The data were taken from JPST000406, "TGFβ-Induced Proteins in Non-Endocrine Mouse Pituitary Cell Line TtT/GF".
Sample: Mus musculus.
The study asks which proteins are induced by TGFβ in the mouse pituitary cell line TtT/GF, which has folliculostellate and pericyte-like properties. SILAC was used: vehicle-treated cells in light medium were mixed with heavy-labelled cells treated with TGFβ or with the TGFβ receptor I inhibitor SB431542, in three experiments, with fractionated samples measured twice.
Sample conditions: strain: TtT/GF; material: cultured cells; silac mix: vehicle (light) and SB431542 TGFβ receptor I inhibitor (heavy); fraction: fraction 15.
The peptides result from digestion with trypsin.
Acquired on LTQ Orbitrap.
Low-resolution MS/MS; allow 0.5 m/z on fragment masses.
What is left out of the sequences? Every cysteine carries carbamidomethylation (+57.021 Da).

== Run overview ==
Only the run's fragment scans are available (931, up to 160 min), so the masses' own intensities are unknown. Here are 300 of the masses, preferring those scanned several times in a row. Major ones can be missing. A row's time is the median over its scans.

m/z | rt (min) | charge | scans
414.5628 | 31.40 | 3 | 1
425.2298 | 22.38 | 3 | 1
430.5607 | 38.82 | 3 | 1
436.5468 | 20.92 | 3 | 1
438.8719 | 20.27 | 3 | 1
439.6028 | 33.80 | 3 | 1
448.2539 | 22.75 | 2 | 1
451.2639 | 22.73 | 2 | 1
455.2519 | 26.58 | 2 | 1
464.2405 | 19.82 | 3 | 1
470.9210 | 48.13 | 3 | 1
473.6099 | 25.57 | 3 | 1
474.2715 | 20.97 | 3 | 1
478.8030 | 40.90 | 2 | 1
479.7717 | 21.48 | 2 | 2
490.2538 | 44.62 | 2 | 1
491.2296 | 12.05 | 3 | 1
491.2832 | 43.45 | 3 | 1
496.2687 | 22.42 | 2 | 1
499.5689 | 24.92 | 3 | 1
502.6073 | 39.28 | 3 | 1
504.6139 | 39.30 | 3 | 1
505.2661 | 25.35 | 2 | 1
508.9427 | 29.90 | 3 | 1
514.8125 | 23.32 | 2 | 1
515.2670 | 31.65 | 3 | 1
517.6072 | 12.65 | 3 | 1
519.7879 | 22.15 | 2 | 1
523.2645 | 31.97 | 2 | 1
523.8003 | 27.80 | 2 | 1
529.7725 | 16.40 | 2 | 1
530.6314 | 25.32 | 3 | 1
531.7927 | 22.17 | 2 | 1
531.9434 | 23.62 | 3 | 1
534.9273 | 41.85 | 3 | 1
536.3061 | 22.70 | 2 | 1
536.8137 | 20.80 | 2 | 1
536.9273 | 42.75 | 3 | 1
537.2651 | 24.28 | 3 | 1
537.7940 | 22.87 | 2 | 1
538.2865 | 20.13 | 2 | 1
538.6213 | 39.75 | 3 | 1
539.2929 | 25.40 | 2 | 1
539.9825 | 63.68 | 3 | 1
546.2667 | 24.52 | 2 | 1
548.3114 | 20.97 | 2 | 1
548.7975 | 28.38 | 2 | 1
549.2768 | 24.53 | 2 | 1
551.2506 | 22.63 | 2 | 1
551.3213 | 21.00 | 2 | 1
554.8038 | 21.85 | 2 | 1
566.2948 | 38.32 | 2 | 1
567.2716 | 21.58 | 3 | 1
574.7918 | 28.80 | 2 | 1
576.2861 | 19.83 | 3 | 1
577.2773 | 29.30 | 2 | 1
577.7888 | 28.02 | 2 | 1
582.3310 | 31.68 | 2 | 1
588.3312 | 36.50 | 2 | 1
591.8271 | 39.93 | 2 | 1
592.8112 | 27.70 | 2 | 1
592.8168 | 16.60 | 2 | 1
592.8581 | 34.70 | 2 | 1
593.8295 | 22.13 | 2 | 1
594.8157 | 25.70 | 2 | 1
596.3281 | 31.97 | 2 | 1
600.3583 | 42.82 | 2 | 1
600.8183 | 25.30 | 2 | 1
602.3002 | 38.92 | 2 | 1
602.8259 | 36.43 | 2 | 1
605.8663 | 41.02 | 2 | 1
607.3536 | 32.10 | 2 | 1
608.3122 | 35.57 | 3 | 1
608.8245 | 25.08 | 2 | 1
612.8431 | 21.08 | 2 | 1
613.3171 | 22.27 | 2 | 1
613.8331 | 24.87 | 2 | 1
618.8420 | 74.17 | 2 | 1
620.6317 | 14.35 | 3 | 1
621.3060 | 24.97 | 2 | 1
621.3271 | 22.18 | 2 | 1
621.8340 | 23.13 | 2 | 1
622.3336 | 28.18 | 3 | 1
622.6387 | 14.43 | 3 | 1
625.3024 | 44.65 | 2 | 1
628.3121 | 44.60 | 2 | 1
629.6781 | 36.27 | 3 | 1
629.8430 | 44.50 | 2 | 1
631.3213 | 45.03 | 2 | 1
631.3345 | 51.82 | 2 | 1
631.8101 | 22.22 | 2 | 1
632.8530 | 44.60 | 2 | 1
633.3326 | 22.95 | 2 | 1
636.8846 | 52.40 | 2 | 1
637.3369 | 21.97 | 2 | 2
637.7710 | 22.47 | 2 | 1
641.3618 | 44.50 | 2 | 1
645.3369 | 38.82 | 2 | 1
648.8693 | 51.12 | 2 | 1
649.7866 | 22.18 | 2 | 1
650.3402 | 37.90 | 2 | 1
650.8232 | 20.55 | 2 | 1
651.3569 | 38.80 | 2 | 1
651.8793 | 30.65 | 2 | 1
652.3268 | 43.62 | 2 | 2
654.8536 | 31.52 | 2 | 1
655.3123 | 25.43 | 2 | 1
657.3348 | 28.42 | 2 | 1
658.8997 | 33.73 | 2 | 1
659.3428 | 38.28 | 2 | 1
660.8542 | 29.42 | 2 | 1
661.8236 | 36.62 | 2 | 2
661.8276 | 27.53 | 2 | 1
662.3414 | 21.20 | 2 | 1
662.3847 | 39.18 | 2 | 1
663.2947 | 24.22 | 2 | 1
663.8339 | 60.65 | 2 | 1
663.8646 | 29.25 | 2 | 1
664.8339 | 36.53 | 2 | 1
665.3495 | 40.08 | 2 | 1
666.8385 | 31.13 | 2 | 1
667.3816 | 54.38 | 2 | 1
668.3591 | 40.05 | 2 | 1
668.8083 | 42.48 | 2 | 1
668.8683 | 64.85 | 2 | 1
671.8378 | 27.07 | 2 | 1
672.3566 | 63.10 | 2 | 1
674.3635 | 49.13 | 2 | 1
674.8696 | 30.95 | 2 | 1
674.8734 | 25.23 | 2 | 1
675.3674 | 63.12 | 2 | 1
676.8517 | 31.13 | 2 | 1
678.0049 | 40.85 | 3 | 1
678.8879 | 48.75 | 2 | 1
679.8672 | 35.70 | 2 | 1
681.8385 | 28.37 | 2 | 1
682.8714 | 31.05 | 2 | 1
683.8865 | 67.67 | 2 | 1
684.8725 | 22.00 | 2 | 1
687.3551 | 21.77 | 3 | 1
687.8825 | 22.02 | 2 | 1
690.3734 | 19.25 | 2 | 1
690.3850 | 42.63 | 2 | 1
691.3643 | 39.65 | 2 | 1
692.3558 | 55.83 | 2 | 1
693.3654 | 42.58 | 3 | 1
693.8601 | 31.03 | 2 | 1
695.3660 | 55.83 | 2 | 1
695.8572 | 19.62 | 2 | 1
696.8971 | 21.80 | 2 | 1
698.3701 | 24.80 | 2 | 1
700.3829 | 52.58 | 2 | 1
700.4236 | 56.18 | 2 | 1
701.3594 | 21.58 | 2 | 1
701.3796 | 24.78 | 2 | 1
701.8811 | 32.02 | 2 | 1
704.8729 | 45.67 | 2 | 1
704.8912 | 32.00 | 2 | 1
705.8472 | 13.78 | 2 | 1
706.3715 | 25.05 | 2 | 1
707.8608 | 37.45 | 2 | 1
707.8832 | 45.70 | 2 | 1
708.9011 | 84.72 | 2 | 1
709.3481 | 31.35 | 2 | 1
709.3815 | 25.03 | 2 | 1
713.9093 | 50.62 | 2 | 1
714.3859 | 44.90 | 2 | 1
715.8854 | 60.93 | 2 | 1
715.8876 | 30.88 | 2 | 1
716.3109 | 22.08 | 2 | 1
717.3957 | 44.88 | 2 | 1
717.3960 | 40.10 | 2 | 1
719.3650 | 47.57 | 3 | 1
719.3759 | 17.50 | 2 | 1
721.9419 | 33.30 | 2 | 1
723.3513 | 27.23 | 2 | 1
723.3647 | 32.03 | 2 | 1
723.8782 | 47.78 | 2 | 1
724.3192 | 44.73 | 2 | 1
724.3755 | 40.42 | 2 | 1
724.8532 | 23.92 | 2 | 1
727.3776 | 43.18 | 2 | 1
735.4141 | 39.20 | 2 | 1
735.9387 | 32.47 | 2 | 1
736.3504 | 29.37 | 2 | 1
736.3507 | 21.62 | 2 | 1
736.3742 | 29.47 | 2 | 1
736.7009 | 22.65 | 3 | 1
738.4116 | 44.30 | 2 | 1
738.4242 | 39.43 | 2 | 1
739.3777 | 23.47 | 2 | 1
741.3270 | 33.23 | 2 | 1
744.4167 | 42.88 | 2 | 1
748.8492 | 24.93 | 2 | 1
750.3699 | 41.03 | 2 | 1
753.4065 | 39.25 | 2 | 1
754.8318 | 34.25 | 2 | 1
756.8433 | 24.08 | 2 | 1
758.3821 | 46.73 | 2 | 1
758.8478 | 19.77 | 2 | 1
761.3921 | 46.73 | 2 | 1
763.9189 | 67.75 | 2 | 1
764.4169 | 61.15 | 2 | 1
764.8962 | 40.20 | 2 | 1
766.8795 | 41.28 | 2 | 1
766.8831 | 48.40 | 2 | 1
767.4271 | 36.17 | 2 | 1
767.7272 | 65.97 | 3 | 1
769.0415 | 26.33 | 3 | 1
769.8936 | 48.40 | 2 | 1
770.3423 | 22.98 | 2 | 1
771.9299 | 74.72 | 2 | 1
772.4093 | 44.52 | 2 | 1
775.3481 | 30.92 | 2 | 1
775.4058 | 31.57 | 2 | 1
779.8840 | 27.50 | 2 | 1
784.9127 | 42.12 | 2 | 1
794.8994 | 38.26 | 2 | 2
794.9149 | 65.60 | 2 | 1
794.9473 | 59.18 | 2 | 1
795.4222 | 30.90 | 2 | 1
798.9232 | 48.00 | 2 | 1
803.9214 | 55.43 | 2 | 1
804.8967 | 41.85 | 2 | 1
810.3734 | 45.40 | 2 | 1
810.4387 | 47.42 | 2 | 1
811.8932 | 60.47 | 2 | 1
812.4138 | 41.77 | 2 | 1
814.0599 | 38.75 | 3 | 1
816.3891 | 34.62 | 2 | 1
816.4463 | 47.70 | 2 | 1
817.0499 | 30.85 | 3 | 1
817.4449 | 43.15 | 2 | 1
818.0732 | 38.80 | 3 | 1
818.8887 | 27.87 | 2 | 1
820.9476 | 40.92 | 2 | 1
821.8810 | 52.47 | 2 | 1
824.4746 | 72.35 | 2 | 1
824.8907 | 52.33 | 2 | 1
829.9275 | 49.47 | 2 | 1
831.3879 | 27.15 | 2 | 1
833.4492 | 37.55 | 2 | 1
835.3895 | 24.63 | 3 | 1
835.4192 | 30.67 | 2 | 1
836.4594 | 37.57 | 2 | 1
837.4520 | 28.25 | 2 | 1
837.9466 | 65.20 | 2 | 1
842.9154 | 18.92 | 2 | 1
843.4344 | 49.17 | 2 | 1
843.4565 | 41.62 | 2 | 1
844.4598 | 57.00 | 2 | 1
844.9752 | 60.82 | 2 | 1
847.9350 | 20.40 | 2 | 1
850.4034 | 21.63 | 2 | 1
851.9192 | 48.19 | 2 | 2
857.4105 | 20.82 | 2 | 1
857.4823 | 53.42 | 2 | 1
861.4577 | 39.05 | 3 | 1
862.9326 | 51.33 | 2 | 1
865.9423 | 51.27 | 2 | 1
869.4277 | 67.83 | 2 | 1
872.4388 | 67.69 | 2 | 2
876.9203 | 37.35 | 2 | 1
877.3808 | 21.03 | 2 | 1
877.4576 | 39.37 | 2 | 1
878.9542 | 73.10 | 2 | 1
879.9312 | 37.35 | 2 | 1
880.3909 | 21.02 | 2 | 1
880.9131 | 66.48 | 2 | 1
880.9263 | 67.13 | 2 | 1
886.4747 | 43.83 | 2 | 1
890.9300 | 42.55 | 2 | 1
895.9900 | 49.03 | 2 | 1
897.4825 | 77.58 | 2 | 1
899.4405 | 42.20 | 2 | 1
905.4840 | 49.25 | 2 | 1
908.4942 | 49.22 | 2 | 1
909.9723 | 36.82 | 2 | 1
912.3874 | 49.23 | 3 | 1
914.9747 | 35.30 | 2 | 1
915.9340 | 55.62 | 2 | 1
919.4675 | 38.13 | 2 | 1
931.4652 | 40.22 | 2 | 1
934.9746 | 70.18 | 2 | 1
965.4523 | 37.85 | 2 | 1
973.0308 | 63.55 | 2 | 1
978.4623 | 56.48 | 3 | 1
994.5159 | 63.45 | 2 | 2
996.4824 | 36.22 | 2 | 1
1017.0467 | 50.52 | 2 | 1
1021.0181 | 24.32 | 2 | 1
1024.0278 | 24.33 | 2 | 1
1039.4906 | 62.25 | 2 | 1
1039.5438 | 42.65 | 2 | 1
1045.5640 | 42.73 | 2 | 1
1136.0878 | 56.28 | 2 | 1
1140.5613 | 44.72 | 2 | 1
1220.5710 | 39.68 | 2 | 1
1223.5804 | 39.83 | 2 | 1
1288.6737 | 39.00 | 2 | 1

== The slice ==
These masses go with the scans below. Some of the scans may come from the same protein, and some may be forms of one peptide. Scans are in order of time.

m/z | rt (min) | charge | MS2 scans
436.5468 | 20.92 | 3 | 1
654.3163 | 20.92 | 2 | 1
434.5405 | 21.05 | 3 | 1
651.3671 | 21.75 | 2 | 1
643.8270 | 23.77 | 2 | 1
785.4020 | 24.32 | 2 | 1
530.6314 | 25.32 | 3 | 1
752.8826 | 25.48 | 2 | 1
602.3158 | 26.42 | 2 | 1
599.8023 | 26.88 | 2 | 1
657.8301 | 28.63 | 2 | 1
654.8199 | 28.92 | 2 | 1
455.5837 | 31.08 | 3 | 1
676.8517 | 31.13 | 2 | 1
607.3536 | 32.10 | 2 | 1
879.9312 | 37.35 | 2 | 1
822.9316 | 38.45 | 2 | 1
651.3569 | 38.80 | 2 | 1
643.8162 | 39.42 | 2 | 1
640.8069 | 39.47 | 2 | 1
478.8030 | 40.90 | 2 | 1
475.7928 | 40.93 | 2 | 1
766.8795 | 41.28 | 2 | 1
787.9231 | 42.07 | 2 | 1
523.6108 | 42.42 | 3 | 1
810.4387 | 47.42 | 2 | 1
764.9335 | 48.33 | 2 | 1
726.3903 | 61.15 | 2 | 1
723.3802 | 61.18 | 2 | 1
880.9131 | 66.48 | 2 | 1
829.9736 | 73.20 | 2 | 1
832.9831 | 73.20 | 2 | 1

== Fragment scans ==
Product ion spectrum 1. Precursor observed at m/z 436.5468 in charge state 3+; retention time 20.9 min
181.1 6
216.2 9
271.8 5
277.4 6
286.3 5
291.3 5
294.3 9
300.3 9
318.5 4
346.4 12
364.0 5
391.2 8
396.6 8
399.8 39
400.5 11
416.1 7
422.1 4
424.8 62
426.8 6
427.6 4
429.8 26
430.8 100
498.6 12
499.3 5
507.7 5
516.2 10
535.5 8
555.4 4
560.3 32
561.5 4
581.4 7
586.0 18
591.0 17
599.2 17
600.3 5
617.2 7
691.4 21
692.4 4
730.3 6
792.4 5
Interpreted peaks: 181.1 is y1, 294.3 is y2, 216.2 is y3++, 560.3 is y4, 691.4 is y5, 346.4 is y5++, 792.4 is y6, 535.5 is y8++, 586.0 is y9++, 516.2 is b4, 617.2 is b5, 507.7 is b8++, 599.2 is b5-H2O, 300.3 is b5-H2O++, 730.3 is b6-H2O, 430.8 is parent-H2O+++, 561.5 is y4 isotope, 692.4 is y5 isotope
Putative IDs:
1. HTNYTMEHIR(+6), 50%
2. HTNYTMEHLR(+6), 50%
Source protein: Alpha-actinin-4 (Actn4, P57780) (or a close relative)

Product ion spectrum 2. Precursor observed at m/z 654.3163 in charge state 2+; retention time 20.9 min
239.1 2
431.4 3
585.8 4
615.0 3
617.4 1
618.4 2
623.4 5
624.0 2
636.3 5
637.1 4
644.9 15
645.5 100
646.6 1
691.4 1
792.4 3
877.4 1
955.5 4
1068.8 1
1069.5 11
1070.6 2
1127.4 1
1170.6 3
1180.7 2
Interpreted peaks: 431.4 is y3, 691.4 is y5, 792.4 is y6, 955.5 is y7, 1069.5 is y8, 1170.6 is y9, 585.8 is y9++, 239.1 is b2, 617.4 is b5, 877.4 is b7, 1127.4 is b9, 645.5 is parent-H2O++, 1070.6 is y8 isotope
Putative IDs:
1. HTNYTMEHIR(+6), 50%
2. HTNYTMEHLR(+6), 50%
Source protein: Alpha-actinin-4 (Actn4, P57780) (or a close relative)

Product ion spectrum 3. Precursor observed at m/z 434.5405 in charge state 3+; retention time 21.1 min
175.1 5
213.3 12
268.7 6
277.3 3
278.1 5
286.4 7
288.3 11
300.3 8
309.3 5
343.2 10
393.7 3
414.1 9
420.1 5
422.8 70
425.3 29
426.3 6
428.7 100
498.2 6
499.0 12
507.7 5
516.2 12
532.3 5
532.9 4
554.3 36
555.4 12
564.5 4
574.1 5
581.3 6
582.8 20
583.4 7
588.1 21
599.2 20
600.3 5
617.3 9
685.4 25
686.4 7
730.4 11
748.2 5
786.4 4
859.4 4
Interpreted peaks: 175.1 is y1, 288.3 is y2, 425.3 is y3, 213.3 is y3++, 554.3 is y4, 685.4 is y5, 343.2 is y5++, 786.4 is y6, 393.7 is y6++, 532.3 is y8++, 582.8 is y9++, 516.2 is b4, 617.3 is b5, 309.3 is b5++, 748.2 is b6, 507.7 is b8++, 564.5 is b9++, 498.2 is b4-H2O, 599.2 is b5-H2O, 300.3 is b5-H2O++, 730.4 is b6-H2O, 859.4 is b7-H2O, 499.0 is b8-H2O++, 428.7 is parent-H2O+++, 426.3 is y3 isotope, 555.4 is y4 isotope, 686.4 is y5 isotope
Putative IDs:
1. HTNYTMEHIR, 50%
2. HTNYTMEHLR, 50%
Source protein: Alpha-actinin-4 (Actn4, P57780) (or a close relative)

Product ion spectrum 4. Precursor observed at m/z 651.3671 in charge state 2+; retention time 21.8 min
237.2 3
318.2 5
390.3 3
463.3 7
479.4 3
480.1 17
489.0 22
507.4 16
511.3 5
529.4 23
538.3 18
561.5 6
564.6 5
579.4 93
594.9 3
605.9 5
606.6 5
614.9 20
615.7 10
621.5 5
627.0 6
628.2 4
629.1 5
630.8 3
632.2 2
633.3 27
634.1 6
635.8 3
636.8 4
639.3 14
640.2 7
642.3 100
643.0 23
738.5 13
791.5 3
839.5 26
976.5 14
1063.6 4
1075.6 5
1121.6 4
Interpreted peaks: 511.3 is y4, 639.3 is y5, 738.5 is y6, 839.5 is y7, 976.5 is y8, 489.0 is y8++, 1075.6 is y9, 538.3 is y9++, 594.9 is y10++, 463.3 is b4, 564.6 is b5, 791.5 is b7, 1121.6 is b10, 621.5 is y5-H2O, 480.1 is y8-H2O++, 529.4 is y9-H2O++, 642.3 is parent-H2O++, 640.2 is y5 isotope
Putative IDs:
1. IIVHTVQSQDR(+6), 99%
Source protein: Inhibitor of nuclear factor kappa-B kinase subunit alpha (Chuk, Q60680)

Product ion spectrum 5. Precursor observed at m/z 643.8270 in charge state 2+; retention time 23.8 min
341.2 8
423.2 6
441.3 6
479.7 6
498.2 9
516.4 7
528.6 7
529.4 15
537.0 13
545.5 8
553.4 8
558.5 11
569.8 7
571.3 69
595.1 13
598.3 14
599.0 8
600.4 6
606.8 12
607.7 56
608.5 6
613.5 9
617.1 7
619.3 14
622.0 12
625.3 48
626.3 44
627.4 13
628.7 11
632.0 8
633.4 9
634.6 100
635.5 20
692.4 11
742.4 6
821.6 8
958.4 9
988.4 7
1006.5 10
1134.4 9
Interpreted peaks: 692.4 is y5, 958.4 is y7, 479.7 is y7++, 537.0 is y8++, 742.4 is b6, 1006.5 is b8, 1134.4 is b9, 988.4 is b8-H2O, 634.6 is parent-H2O++
Putative IDs:
1. LTNHEFTYQK(+6), 99%
Source protein: Ras GTPase-activating protein 3 (Rasa3, Q60790)

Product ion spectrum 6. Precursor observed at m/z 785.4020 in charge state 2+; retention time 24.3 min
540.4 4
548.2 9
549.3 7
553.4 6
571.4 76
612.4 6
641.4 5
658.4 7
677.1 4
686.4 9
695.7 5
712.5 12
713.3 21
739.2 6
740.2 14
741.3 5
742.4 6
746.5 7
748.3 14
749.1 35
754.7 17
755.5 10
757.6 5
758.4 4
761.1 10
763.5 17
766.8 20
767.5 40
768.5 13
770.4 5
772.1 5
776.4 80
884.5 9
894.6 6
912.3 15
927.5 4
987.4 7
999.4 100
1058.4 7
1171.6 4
Interpreted peaks: 571.4 is y5, 686.4 is y6, 912.3 is y8, 658.4 is b6, 884.5 is b8, 999.4 is b9, 1171.6 is b11, 553.4 is y5-H2O, 894.6 is y8-H2O, 641.4 is b6-NH3, 776.4 is parent-H2O++
Putative IDs:
1. SLLTSRPEDATHSR, 90%
Source protein: FH1/FH2 domain-containing protein 1 (Fhod1, Q6P9Q4)

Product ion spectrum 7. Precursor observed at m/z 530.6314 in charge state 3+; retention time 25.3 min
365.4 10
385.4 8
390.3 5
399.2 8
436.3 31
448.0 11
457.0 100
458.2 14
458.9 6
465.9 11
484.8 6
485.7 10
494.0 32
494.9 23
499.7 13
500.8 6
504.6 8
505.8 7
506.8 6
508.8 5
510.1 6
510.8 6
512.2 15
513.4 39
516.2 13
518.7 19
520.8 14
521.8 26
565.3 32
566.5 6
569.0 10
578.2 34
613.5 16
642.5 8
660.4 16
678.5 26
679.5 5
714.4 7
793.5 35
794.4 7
Interpreted peaks: 365.4 is y3, 436.3 is y4, 565.3 is y5, 678.5 is y6, 793.5 is y7, 465.9 is y8++, 516.2 is y9++, 714.4 is y13++, 458.2 is b4, 660.4 is b6, 399.2 is b7++, 457.0 is b8++, 513.4 is b9++, 578.2 is b10++, 613.5 is b11++, 642.5 is b6-H2O, 569.0 is b10-H2O++, 679.5 is y6 isotope, 794.4 is y7 isotope
Putative IDs:
1. R(+6)PVVTTHDLEAPSR(+6), 99%
Source protein: Microtubule-associated protein 1S (Map1s, Q8C052)

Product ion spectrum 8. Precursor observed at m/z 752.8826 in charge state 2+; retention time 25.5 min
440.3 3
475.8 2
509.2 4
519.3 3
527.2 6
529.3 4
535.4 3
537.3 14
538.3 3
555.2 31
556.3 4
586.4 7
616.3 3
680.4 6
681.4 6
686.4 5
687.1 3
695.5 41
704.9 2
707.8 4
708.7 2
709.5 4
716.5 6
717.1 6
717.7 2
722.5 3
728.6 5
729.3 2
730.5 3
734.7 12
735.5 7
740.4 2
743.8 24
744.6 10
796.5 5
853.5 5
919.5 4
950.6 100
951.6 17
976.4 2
Interpreted peaks: 529.3 is y5, 586.4 is y6, 796.5 is y8, 853.5 is y9, 950.6 is y10, 475.8 is y10++, 616.3 is y13++, 695.5 is y15++, 555.2 is b6, 919.5 is b10, 976.4 is b11, 537.3 is b6-H2O, 527.2 is a6, 743.8 is parent-H2O++, 538.3 is b6-H2O isotope, 556.3 is b6 isotope, 951.6 is y10 isotope
Putative IDs:
1. DGTSGHPGPIGPPGPR(+6), 99%
Source protein: Collagen alpha-1(III) chain (Col3a1, P08121)

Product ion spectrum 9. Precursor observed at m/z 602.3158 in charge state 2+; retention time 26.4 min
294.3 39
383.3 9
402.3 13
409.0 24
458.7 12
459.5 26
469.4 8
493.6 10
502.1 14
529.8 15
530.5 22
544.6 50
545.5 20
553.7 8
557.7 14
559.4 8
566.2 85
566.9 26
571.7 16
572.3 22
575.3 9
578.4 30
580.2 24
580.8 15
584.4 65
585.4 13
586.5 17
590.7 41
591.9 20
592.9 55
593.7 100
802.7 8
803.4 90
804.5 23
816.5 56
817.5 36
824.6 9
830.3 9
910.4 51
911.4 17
Interpreted peaks: 294.3 is y2, 409.0 is y3, 803.4 is y6, 402.3 is y6++, 458.7 is y7++, 910.4 is b8, 383.3 is b4-H2O, 593.7 is parent-H2O++, 804.5 is y6 isotope, 911.4 is b8 isotope
Putative IDs:
1. LSSIPCHDIR(+6), 99%
Source protein: Sphingosine-1-phosphate phosphatase 1 (Sgpp1, Q9JI99)

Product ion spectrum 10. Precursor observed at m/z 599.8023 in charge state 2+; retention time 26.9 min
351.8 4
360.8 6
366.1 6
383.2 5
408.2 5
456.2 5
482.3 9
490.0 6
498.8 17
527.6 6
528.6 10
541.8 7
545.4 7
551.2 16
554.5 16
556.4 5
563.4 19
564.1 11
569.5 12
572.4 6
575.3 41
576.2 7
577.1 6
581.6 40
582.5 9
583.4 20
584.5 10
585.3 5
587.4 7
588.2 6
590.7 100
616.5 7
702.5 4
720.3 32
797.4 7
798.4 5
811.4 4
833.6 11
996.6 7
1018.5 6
Interpreted peaks: 383.2 is y3, 482.3 is y4, 583.4 is y5, 720.3 is y6, 360.8 is y6++, 833.6 is y7, 996.6 is y8, 498.8 is y8++, 616.5 is b5, 1018.5 is b9, 702.5 is y6-H2O, 590.7 is parent-H2O++, 584.5 is y5 isotope
Putative IDs:
1. AMYLHTVSDR(+6), 99%
Source protein: Scavenger receptor class A member 5 (Scara5, Q8K299)

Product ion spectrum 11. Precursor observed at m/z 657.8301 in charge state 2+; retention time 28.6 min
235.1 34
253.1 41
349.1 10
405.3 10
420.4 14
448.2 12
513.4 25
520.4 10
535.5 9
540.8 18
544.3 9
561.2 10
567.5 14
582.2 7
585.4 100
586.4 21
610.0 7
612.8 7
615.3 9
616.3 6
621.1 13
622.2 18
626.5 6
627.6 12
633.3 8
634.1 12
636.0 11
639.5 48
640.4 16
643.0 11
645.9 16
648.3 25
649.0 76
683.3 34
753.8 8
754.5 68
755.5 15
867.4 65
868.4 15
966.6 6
Interpreted peaks: 405.3 is y3, 520.4 is y4, 683.3 is y5, 754.5 is y6, 867.4 is y7, 966.6 is y8, 540.8 is y9++, 235.1 is b2, 349.1 is b3, 448.2 is b4, 561.2 is b5, 544.3 is b5-NH3, 615.3 is b6-NH3, 649.0 is parent-H2O++, 755.5 is y6 isotope, 868.4 is y7 isotope
Putative IDs:
1. YANVIAYDHSR(+6), 99%
Source protein: Receptor-type tyrosine-protein phosphatase S (Ptprs, B0V2N1) (or a close relative)

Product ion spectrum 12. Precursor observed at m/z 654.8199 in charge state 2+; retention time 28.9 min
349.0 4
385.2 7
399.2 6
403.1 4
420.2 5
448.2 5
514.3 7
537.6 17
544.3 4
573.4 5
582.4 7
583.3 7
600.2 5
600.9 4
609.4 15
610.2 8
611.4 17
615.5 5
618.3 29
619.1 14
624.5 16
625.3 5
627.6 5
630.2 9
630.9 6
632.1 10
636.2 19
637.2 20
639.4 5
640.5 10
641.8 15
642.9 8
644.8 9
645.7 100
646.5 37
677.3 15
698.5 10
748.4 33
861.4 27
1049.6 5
Against scan 11, this peptide measures about 6.02 Da lighter. Recurring here: that scan's b3 and b4. Shifted by that mass: scan 11's y3 to 399.2, y4 to 514.3, y5 to 677.3, y6 to 748.4, y7 to 861.4.
Interpreted peaks: 399.2 is y3, 514.3 is y4, 677.3 is y5, 748.4 is y6, 861.4 is y7, 573.4 is y10++, 349.0 is b3, 448.2 is b4, 632.1 is b6, 544.3 is b5-NH3, 615.5 is b6-NH3, 420.2 is a4, 645.7 is parent-H2O++
Putative IDs:
1. YANVIAYDHSR, 70%
2. YGNIIAYDHSR, 30%
Source protein: Receptor-type tyrosine-protein phosphatase S (Ptprs, B0V2N1) (or a close relative), if the peptide is right

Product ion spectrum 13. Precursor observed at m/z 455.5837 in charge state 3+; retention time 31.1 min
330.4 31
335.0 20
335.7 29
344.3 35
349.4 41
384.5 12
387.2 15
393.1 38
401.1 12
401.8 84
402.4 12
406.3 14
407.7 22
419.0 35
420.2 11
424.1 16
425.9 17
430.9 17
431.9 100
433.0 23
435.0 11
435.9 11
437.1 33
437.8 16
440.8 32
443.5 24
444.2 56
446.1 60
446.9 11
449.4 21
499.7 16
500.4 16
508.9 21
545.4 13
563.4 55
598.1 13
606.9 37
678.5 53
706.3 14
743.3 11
Interpreted peaks: 349.4 is y3, 563.4 is y5, 678.5 is y6, 387.2 is b3, 344.3 is b5++, 401.8 is b6++, 508.9 is b8++, 606.9 is b10++
Putative IDs:
1. K(+6)HDNWDLTPVK(+6), 98%
Source protein: Serum paraoxonase/lactonase 3 (Pon3, Q62087)

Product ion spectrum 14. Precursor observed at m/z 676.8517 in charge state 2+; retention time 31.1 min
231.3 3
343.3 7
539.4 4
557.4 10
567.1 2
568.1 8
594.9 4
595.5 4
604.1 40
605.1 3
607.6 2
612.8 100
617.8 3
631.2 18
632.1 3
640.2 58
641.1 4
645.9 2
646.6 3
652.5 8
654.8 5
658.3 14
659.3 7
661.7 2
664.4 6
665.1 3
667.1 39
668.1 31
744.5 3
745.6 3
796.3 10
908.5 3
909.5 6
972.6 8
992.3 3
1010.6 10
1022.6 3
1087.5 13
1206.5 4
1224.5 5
Interpreted peaks: 343.3 is y3, 557.4 is y5, 972.6 is y8, 1087.5 is y9, 1224.5 is y10, 612.8 is y10++, 796.3 is b6, 909.5 is b7, 1010.6 is b8, 539.4 is y5-H2O, 664.4 is b5-NH3, 604.1 is b10++ or y10-H2O++
Putative IDs:
1. KHDNWDLTPVK, 99%
Source protein: Serum paraoxonase/lactonase 3 (Pon3, Q62087)

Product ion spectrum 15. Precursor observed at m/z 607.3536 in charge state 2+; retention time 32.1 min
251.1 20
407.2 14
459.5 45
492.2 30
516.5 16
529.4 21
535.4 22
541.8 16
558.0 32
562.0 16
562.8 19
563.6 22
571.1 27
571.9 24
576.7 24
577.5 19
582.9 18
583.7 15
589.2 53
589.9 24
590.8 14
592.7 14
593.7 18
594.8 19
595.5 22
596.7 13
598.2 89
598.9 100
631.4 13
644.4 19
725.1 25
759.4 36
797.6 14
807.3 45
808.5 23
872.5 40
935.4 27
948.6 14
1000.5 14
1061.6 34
Interpreted peaks: 516.5 is y4, 631.4 is y5, 759.4 is y6, 872.5 is y7, 1000.5 is y8, 558.0 is y9++, 948.6 is b8, 1061.6 is b9, 598.2 is parent-H2O++
Putative IDs:
1. VNQIQDHLLK(+6), 99%
Source protein: TBC1 domain family member 5 (Tbc1d5, Q80XQ2)

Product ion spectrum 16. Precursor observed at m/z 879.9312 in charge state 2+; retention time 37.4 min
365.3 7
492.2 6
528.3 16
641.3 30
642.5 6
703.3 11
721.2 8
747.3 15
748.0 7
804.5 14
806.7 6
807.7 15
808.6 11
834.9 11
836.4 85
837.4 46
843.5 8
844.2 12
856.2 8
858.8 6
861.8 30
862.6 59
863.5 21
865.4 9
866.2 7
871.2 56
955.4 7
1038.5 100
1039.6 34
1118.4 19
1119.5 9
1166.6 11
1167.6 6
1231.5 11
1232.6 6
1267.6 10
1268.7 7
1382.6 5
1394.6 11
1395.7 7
Interpreted peaks: 365.3 is y3, 528.3 is y4, 641.3 is y5, 804.5 is y6, 1038.5 is y8, 1166.6 is y9, 1267.6 is y10, 1382.6 is y11, 806.7 is y13++, 492.2 is b4, 721.2 is b6, 955.4 is b8, 1118.4 is b9, 1231.5 is b10, 1394.6 is b11, 703.3 is b6-H2O, 871.2 is parent-H2O++, 1039.6 is y8 isotope, 1119.5 is b9 isotope, 1167.6 is y9 isotope, 1232.6 is b10 isotope, 1268.7 is y10 isotope, 1395.7 is b11 isotope
Putative IDs:
1. FTQDTQPHYIYSPR(+6), 99%
Source protein: Cytoplasmic dynein 1 heavy chain 1 (Dync1h1, Q9JHU4)

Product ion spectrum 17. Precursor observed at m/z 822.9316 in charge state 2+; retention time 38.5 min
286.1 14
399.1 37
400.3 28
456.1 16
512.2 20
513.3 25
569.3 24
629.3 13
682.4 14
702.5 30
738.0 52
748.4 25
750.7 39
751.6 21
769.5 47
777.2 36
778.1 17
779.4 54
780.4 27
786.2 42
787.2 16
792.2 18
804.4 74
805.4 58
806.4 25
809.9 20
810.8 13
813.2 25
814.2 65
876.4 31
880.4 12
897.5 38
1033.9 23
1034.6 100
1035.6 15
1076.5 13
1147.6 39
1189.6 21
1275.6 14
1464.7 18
Interpreted peaks: 456.1 is y3, 569.3 is y4, 682.4 is y5, 769.5 is y6, 897.5 is y7, 1034.6 is y8, 1147.6 is y9, 1275.6 is y10, 702.5 is y12++, 738.0 is y13++, 748.4 is b8, 876.4 is b9, 1076.5 is b11, 1189.6 is b12, 1464.7 is b14, 629.3 is y10-H2O++, 814.2 is parent-H2O++, 1035.6 is y8 isotope
Putative IDs:
1. VAAGAQIHQSLLCDR(+6), 99%
Source protein: Translation initiation factor eIF2B subunit epsilon (Eif2b5, Q8CHW4)

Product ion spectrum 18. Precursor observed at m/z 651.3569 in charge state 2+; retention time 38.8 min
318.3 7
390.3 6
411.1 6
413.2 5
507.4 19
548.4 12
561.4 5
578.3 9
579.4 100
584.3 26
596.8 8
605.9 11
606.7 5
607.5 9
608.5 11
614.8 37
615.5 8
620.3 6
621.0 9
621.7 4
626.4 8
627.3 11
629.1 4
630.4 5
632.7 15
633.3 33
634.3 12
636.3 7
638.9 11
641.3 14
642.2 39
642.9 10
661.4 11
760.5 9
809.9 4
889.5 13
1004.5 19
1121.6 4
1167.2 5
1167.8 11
Interpreted peaks: 411.1 is y3, 548.4 is y4, 661.4 is y5, 760.5 is y6, 889.5 is y7, 1004.5 is y8, 1167.8 is y9, 584.3 is y9++, 413.2 is b3, 641.3 is b5, 1121.6 is b9, 561.4 is b9++, 642.2 is parent-H2O++
Putative IDs:
1. K(+6)YDEVLHMVR(+6), 99%
Source protein: Coatomer subunit alpha (Copa, Q8CIE6)

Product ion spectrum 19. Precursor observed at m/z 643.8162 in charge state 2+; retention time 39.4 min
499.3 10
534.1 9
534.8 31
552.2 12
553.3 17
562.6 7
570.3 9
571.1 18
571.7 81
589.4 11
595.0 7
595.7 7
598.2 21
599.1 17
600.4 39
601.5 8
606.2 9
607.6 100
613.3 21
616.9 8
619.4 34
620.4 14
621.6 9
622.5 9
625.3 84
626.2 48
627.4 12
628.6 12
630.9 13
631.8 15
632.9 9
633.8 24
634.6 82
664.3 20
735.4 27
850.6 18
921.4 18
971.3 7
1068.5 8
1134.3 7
Interpreted peaks: 664.3 is y5, 735.4 is y6, 921.4 is y8, 1068.5 is y9, 534.8 is y9++, 570.3 is y10++, 552.2 is b5, 971.3 is b9, 1134.3 is b10, 534.1 is b5-H2O, 634.6 is parent-H2O++
Putative IDs:
1. FAFADAPNHYK(+6), 99%
Source protein: TBC1 domain family member 22A (Tbc1d22a, Q8R5A6)

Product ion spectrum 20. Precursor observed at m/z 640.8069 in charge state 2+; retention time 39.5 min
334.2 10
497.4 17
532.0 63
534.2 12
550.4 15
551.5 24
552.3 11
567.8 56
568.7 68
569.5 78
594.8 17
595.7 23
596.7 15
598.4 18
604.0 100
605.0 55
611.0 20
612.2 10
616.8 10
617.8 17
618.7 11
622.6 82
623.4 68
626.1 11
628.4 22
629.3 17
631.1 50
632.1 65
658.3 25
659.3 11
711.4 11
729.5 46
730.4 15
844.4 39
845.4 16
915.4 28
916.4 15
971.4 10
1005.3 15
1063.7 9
Relative to scan 19, this peptide measures about 6.02 Da lighter. Recurring here: that scan's b9. Shifted by that mass, divided by the ion's charge: scan 19's y5 to 658.3, y6 to 729.5, y8 to 915.4, y9++ to 532.0.
Interpreted peaks: 658.3 is y5, 729.5 is y6, 844.4 is y7, 915.4 is y8, 532.0 is y9++, 971.4 is b9, 534.2 is b5-H2O, 632.1 is parent-H2O++, 659.3 is y5 isotope, 730.4 is y6 isotope, 845.4 is y7 isotope, 916.4 is y8 isotope
Putative IDs:
1. FAFADAPNHYK, 99%
Source protein: TBC1 domain family member 22A (Tbc1d22a, Q8R5A6)

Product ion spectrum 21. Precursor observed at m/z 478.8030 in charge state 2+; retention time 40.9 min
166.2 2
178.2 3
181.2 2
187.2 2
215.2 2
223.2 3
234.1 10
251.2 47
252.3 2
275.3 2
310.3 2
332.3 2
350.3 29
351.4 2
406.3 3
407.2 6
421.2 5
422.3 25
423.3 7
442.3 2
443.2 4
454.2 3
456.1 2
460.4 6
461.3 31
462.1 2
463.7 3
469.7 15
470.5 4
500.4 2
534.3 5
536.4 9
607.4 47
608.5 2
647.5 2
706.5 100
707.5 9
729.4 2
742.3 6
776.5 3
Interpreted peaks: 181.2 is y1, 310.3 is y2, 423.3 is y3, 536.4 is y4, 607.4 is y5, 706.5 is y6, 422.3 is y7++, 251.2 is b2, 350.3 is b3, 421.2 is b4, 534.3 is b5, 647.5 is b6, 776.5 is b7, 406.3 is y3-NH3, 234.1 is b2-NH3, 332.3 is b3-H2O, 223.2 is a2, 469.7 is parent-H2O++, 351.4 is b3 isotope, 608.5 is y5 isotope, 707.5 is y6 isotope
Putative IDs:
1. LHVAILER(+6), 99%
Source protein: Plectin (Plec, Q9QXS1)

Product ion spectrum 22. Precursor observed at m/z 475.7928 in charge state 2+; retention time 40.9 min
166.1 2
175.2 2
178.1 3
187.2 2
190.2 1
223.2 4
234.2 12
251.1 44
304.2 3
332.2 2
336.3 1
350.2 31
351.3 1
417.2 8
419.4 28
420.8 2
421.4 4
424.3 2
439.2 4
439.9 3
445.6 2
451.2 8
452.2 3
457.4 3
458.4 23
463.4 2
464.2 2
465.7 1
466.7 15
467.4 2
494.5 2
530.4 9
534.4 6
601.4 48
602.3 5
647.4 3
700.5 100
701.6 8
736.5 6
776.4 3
Compared with scan 21, this peptide measures about 6.02 Da lighter. The peaks in common include that scan's b2, b3, b4, b5, b6 and b7. Shifted by that mass: that scan's y2 to 304.2, y3 to 417.2, y4 to 530.4, y5 to 601.4, y6 to 700.5.
Interpreted peaks: 304.2 is y2, 417.2 is y3, 530.4 is y4, 601.4 is y5, 700.5 is y6, 419.4 is y7++, 251.1 is b2, 350.2 is b3, 421.4 is b4, 534.4 is b5, 647.4 is b6, 776.4 is b7, 234.2 is b2-NH3, 223.2 is a2, 466.7 is parent-H2O++, 351.3 is b3 isotope, 602.3 is y5 isotope, 701.6 is y6 isotope
Putative IDs:
1. LHVAILER, 99%
Source protein: Plectin (Plec, Q9QXS1)

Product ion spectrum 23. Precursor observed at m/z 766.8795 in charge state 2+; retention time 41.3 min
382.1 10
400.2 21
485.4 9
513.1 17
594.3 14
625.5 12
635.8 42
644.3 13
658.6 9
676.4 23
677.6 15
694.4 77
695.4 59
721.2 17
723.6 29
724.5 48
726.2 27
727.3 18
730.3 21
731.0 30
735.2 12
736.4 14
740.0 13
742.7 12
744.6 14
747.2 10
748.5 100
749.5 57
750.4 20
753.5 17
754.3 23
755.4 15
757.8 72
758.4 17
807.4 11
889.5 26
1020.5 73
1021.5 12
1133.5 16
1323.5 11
Interpreted peaks: 625.5 is y7, 726.2 is y8, 889.5 is y9, 1020.5 is y10, 1133.5 is y11, 635.8 is y12++, 400.2 is b3, 513.1 is b4, 644.3 is b5, 807.4 is b6, 1323.5 is b12, 382.1 is b3-H2O, 757.8 is parent-H2O++, 1021.5 is y10 isotope
Putative IDs:
1. FDHIMYTGSTAVGK(+6), 99%
Source protein: Aldehyde dehydrogenase, dimeric NADP-preferring (Aldh3a1, P47739)

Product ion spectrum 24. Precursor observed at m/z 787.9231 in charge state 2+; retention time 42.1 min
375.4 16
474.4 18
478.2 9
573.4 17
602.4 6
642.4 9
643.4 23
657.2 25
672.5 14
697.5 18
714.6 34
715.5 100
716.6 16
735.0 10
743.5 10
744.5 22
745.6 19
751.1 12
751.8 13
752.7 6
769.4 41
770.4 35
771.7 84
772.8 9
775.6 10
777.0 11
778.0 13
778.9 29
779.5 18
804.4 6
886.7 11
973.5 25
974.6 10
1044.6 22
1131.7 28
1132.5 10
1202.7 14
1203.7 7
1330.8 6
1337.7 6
Interpreted peaks: 375.4 is y3, 474.4 is y4, 573.4 is y5, 672.5 is y6, 771.7 is y7, 886.7 is y8, 973.5 is y9, 1044.6 is y10, 1131.7 is y11, 1202.7 is y12, 1330.8 is y13, 714.6 is y14++, 602.4 is b6, 804.4 is b8, 1337.7 is b13, 657.2 is y13-H2O++, 778.9 is parent-H2O++, 772.8 is y7 isotope, 974.6 is y9 isotope, 1132.5 is y11 isotope, 1203.7 is y12 isotope
Putative IDs:
1. FPQASASDVVVVHGR(+6), 99%
Source protein: 3-ketoacyl-CoA thiolase A, peroxisomal (Acaa1a, Q921H8)

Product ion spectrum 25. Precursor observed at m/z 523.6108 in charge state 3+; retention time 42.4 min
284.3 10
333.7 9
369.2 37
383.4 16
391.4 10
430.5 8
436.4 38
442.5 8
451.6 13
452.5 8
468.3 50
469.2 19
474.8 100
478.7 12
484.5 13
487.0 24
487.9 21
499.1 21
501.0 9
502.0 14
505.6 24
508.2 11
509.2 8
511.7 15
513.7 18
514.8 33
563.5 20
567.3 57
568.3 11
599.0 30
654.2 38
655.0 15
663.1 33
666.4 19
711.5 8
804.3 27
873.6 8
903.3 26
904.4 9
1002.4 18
Against scan 24, the neutral mass is about 6.02 Da lighter. Recurring here: scan 24's b8. Shifted by that mass, divided by the ion's charge: scan 24's y3 to 369.2, y4 to 468.3, y5 to 567.3, y6 to 666.4, y14++ to 711.5.
Interpreted peaks: 369.2 is y3, 468.3 is y4, 567.3 is y5, 284.3 is y5++, 666.4 is y6, 333.7 is y6++, 383.4 is y7++, 484.5 is y9++, 563.5 is y11++, 599.0 is y12++, 663.1 is y13++, 442.5 is y13+++, 711.5 is y14++, 474.8 is y14+++, 804.3 is b8, 903.3 is b9, 1002.4 is b10, 502.0 is b10++, 469.2 is y4 isotope, 568.3 is y5 isotope, 904.4 is b9 isotope
Putative IDs:
1. FPQASASDVVVVHGR, 99%
Source protein: 3-ketoacyl-CoA thiolase A, peroxisomal (Acaa1a, Q921H8)

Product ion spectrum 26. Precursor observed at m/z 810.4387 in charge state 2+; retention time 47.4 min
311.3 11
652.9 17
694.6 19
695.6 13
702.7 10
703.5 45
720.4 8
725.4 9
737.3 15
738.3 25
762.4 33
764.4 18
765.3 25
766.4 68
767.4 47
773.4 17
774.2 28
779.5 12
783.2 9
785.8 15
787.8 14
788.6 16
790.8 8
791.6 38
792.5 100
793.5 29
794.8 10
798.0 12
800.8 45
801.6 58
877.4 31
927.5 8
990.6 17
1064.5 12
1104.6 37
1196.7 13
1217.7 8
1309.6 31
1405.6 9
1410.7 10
Interpreted peaks: 311.3 is y3, 762.4 is y7, 877.4 is y8, 990.6 is y9, 1104.6 is y10, 1217.7 is y11, 652.9 is y12++, 1405.6 is y13, 703.5 is y13++, 1196.7 is b11, 1309.6 is b12, 1410.7 is b13, 927.5 is b9-H2O, 725.4 is b7-H2O or b14-H2O++, 801.6 is parent-H2O++
Putative IDs:
1. TITSLNLDSNHITGK(+6), 99%
Source protein: Leiomodin-1 (Lmod1, Q8BVA4)

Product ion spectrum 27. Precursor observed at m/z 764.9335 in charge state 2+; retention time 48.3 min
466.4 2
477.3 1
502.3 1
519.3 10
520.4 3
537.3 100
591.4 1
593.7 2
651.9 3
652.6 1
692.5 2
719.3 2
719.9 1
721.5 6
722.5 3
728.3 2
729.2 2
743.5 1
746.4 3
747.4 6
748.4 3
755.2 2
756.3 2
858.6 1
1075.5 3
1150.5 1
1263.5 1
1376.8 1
Interpreted peaks: 721.5 is y7, 1075.5 is y10, 651.9 is y12++, 1150.5 is b11, 1376.8 is b13, 722.5 is y7 isotope
Putative IDs:
1. ILVQGCHAAAELIK(+6), 90%
Source protein: Beta-2-syntrophin (Sntb2, Q61235)

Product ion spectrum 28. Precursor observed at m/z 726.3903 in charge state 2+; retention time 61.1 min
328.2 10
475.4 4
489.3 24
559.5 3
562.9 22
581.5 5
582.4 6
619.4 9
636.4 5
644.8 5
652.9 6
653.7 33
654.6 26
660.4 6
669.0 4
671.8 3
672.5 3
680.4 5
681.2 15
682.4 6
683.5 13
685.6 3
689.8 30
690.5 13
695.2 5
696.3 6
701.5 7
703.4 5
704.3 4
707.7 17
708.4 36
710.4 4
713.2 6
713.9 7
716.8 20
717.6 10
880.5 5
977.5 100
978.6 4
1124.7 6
Interpreted peaks: 559.5 is y4, 660.4 is y5, 880.5 is y7, 977.5 is y8, 489.3 is y8++, 1124.7 is y9, 562.9 is y9++, 619.4 is y10++, 669.0 is y11++, 328.2 is b3, 475.4 is b4, 978.6 is y8 isotope
Putative IDs:
1. DVLFPGYTHLQR(+6), 99%
Source protein: Argininosuccinate lyase (Asl, Q91YI0)

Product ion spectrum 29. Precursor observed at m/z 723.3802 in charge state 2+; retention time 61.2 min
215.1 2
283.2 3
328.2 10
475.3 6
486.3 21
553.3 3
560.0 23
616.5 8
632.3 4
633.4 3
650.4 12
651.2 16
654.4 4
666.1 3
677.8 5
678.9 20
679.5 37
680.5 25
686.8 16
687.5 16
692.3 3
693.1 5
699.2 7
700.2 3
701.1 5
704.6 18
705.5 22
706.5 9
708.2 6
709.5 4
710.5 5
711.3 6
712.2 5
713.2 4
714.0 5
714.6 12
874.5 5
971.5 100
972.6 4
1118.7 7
Compared with scan 28, this peptide measures about 6.02 Da lighter. Recurring here: scan 28's b3 and b4. Moved by the same mass, divided by the ion's charge: scan 28's y4 to 553.3, y5 to 654.4, y7 to 874.5, y8 to 971.5, y8++ to 486.3.
Interpreted peaks: 553.3 is y4, 654.4 is y5, 874.5 is y7, 971.5 is y8, 486.3 is y8++, 1118.7 is y9, 560.0 is y9++, 616.5 is y10++, 666.1 is y11++, 215.1 is b2, 328.2 is b3, 475.3 is b4, 714.6 is parent-H2O++, 972.6 is y8 isotope
Putative IDs:
1. DVLFPGYTHLQR, 99%
Source protein: Argininosuccinate lyase (Asl, Q91YI0)

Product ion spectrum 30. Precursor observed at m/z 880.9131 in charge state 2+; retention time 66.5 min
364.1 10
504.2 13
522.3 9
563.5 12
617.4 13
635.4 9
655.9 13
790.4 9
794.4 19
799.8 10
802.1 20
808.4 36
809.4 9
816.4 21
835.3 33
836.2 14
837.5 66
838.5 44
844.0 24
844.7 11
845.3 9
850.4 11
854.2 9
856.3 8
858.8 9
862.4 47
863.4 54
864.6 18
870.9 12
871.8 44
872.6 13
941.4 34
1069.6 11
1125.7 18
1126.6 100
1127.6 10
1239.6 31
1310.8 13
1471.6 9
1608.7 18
Interpreted peaks: 794.4 is y6, 941.4 is y7, 1069.6 is y8, 1126.6 is y9, 1239.6 is y10, 1310.8 is y11, 655.9 is y11++, 802.1 is y13++, 837.5 is y14++, 522.3 is b5, 635.4 is b6, 1471.6 is b13, 1608.7 is b14, 504.2 is b5-H2O, 617.4 is y5-NH3 or b6-H2O, 871.8 is parent-H2O++, 1127.6 is y9 isotope
Putative IDs:
1. SAYEALGQFCCALHK(+6), 99%
Source protein: Importin-4 (Ipo4, Q8VI75)

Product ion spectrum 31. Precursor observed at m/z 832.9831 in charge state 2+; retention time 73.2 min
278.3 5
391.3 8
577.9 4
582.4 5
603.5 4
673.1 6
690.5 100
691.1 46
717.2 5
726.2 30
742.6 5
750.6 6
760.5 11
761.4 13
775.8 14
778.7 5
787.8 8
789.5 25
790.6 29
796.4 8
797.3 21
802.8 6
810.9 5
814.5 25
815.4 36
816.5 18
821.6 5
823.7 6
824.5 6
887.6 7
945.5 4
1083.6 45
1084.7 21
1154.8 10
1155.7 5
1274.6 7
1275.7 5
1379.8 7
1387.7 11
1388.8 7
Interpreted peaks: 278.3 is y2, 391.3 is y3, 603.5 is y5, 750.6 is y6, 887.6 is y7, 1083.6 is y9, 1154.8 is y10, 577.9 is y10++, 1379.8 is y12, 690.5 is y12++, 726.2 is y13++, 775.8 is y14++, 582.4 is b6, 1274.6 is b12, 1387.7 is b13, 760.5 is b8-H2O, 761.4 is b8-NH3, 1084.7 is y9 isotope, 1155.7 is y10 isotope, 1275.7 is b12 isotope, 1388.8 is b13 isotope
Putative IDs:
1. DVAPQAPVHFLVIPR(+6), 99%
Source protein: Adenosine 5'-monophosphoramidase HINT2 (Hint2, Q9D0S9)

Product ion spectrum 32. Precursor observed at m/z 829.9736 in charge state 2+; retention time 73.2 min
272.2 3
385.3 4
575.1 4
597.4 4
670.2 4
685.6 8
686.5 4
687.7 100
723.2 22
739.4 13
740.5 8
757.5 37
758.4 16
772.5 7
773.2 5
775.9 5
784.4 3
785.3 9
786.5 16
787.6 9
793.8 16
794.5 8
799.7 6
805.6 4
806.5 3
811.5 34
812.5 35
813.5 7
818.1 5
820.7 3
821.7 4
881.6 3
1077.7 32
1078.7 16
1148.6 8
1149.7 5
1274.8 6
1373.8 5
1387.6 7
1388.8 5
Compared with scan 31, the neutral mass is about 6.02 Da lighter. Shared peaks include scan 31's b12 and b13. Moved by the same mass: scan 31's y2 to 272.2, y3 to 385.3, y5 to 597.4, y7 to 881.6, y9 to 1077.7.
Interpreted peaks: 272.2 is y2, 385.3 is y3, 597.4 is y5, 881.6 is y7, 1077.7 is y9, 1148.6 is y10, 575.1 is y10++, 1373.8 is y12, 687.7 is y12++, 723.2 is y13++, 772.5 is y14++, 1274.8 is b12, 1387.6 is b13, 685.6 is b13-H2O++, 1078.7 is y9 isotope, 1149.7 is y10 isotope, 1388.8 is b13 isotope
Putative IDs:
1. DVAPQAPVHFLVIPR, 99%
Source protein: Adenosine 5'-monophosphoramidase HINT2 (Hint2, Q9D0S9)

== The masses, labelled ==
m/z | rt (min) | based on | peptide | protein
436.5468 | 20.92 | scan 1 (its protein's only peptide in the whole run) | HTNYTMEHIR(+6) (I or L uncertain) | Actn4 (or a close relative) (rests on one peptide)
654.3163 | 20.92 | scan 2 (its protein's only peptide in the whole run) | HTNYTMEHIR(+6) (I or L uncertain) | Actn4 (or a close relative) (rests on one peptide)
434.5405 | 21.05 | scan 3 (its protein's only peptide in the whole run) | HTNYTMEHIR (I or L uncertain) | Actn4 (or a close relative) (rests on one peptide)
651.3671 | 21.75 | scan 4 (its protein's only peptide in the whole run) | IIVHTVQSQDR(+6) | Chuk (rests on one peptide)
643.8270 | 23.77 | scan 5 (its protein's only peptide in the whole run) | LTNHEFTYQK(+6) | Rasa3 (rests on one peptide)
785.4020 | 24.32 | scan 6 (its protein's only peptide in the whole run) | SLLTSRPEDATHSR | Fhod1 (rests on one peptide)
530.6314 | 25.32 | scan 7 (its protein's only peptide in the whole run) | R(+6)PVVTTHDLEAPSR(+6) | Map1s (rests on one peptide)
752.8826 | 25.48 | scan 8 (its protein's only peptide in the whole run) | DGTSGHPGPIGPPGPR(+6) | Col3a1 (rests on one peptide)
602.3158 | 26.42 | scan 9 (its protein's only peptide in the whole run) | LSSIPCHDIR(+6) | Sgpp1 (rests on one peptide)
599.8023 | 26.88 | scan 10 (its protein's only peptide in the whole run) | AMYLHTVSDR(+6) | Scara5 (rests on one peptide)
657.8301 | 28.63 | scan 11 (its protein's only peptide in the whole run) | YANVIAYDHSR(+6) | Ptprs (or a close relative) (rests on one peptide)
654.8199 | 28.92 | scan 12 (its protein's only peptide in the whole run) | YANVIAYDHSR (uncertain) | Ptprs (or a close relative), if the peptide is right (rests on one peptide)
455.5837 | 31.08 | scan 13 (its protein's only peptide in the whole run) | K(+6)HDNWDLTPVK(+6) | Pon3 (rests on one peptide)
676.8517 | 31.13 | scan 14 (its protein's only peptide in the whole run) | KHDNWDLTPVK | Pon3 (rests on one peptide)
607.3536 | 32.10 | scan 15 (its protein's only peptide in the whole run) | VNQIQDHLLK(+6) | Tbc1d5 (rests on one peptide)
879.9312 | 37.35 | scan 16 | FTQDTQPHYIYSPR(+6) | Dync1h1
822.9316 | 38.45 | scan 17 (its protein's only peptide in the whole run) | VAAGAQIHQSLLCDR(+6) | Eif2b5 (rests on one peptide)
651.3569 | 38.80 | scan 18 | K(+6)YDEVLHMVR(+6) | Copa
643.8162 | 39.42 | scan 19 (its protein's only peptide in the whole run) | FAFADAPNHYK(+6) | Tbc1d22a (rests on one peptide)
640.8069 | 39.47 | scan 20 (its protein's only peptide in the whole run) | FAFADAPNHYK | Tbc1d22a (rests on one peptide)
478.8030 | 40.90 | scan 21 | LHVAILER(+6) | Plec
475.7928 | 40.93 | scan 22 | LHVAILER | Plec
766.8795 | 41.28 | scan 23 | FDHIMYTGSTAVGK(+6) | Aldh3a1
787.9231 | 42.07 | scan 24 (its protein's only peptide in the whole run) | FPQASASDVVVVHGR(+6) | Acaa1a (rests on one peptide)
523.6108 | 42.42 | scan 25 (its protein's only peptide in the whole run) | FPQASASDVVVVHGR | Acaa1a (rests on one peptide)
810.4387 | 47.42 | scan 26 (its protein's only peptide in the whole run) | TITSLNLDSNHITGK(+6) | Lmod1 (rests on one peptide)
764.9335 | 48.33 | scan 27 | ILVQGCHAAAELIK(+6) | Sntb2
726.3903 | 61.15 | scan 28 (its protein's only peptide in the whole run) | DVLFPGYTHLQR(+6) | Asl (rests on one peptide)
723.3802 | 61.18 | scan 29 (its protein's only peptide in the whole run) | DVLFPGYTHLQR | Asl (rests on one peptide)
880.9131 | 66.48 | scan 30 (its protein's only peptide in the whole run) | SAYEALGQFCCALHK(+6) | Ipo4 (rests on one peptide)
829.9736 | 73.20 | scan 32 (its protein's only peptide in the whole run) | DVAPQAPVHFLVIPR | Hint2 (rests on one peptide)
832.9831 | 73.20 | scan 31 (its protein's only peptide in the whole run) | DVAPQAPVHFLVIPR(+6) | Hint2 (rests on one peptide)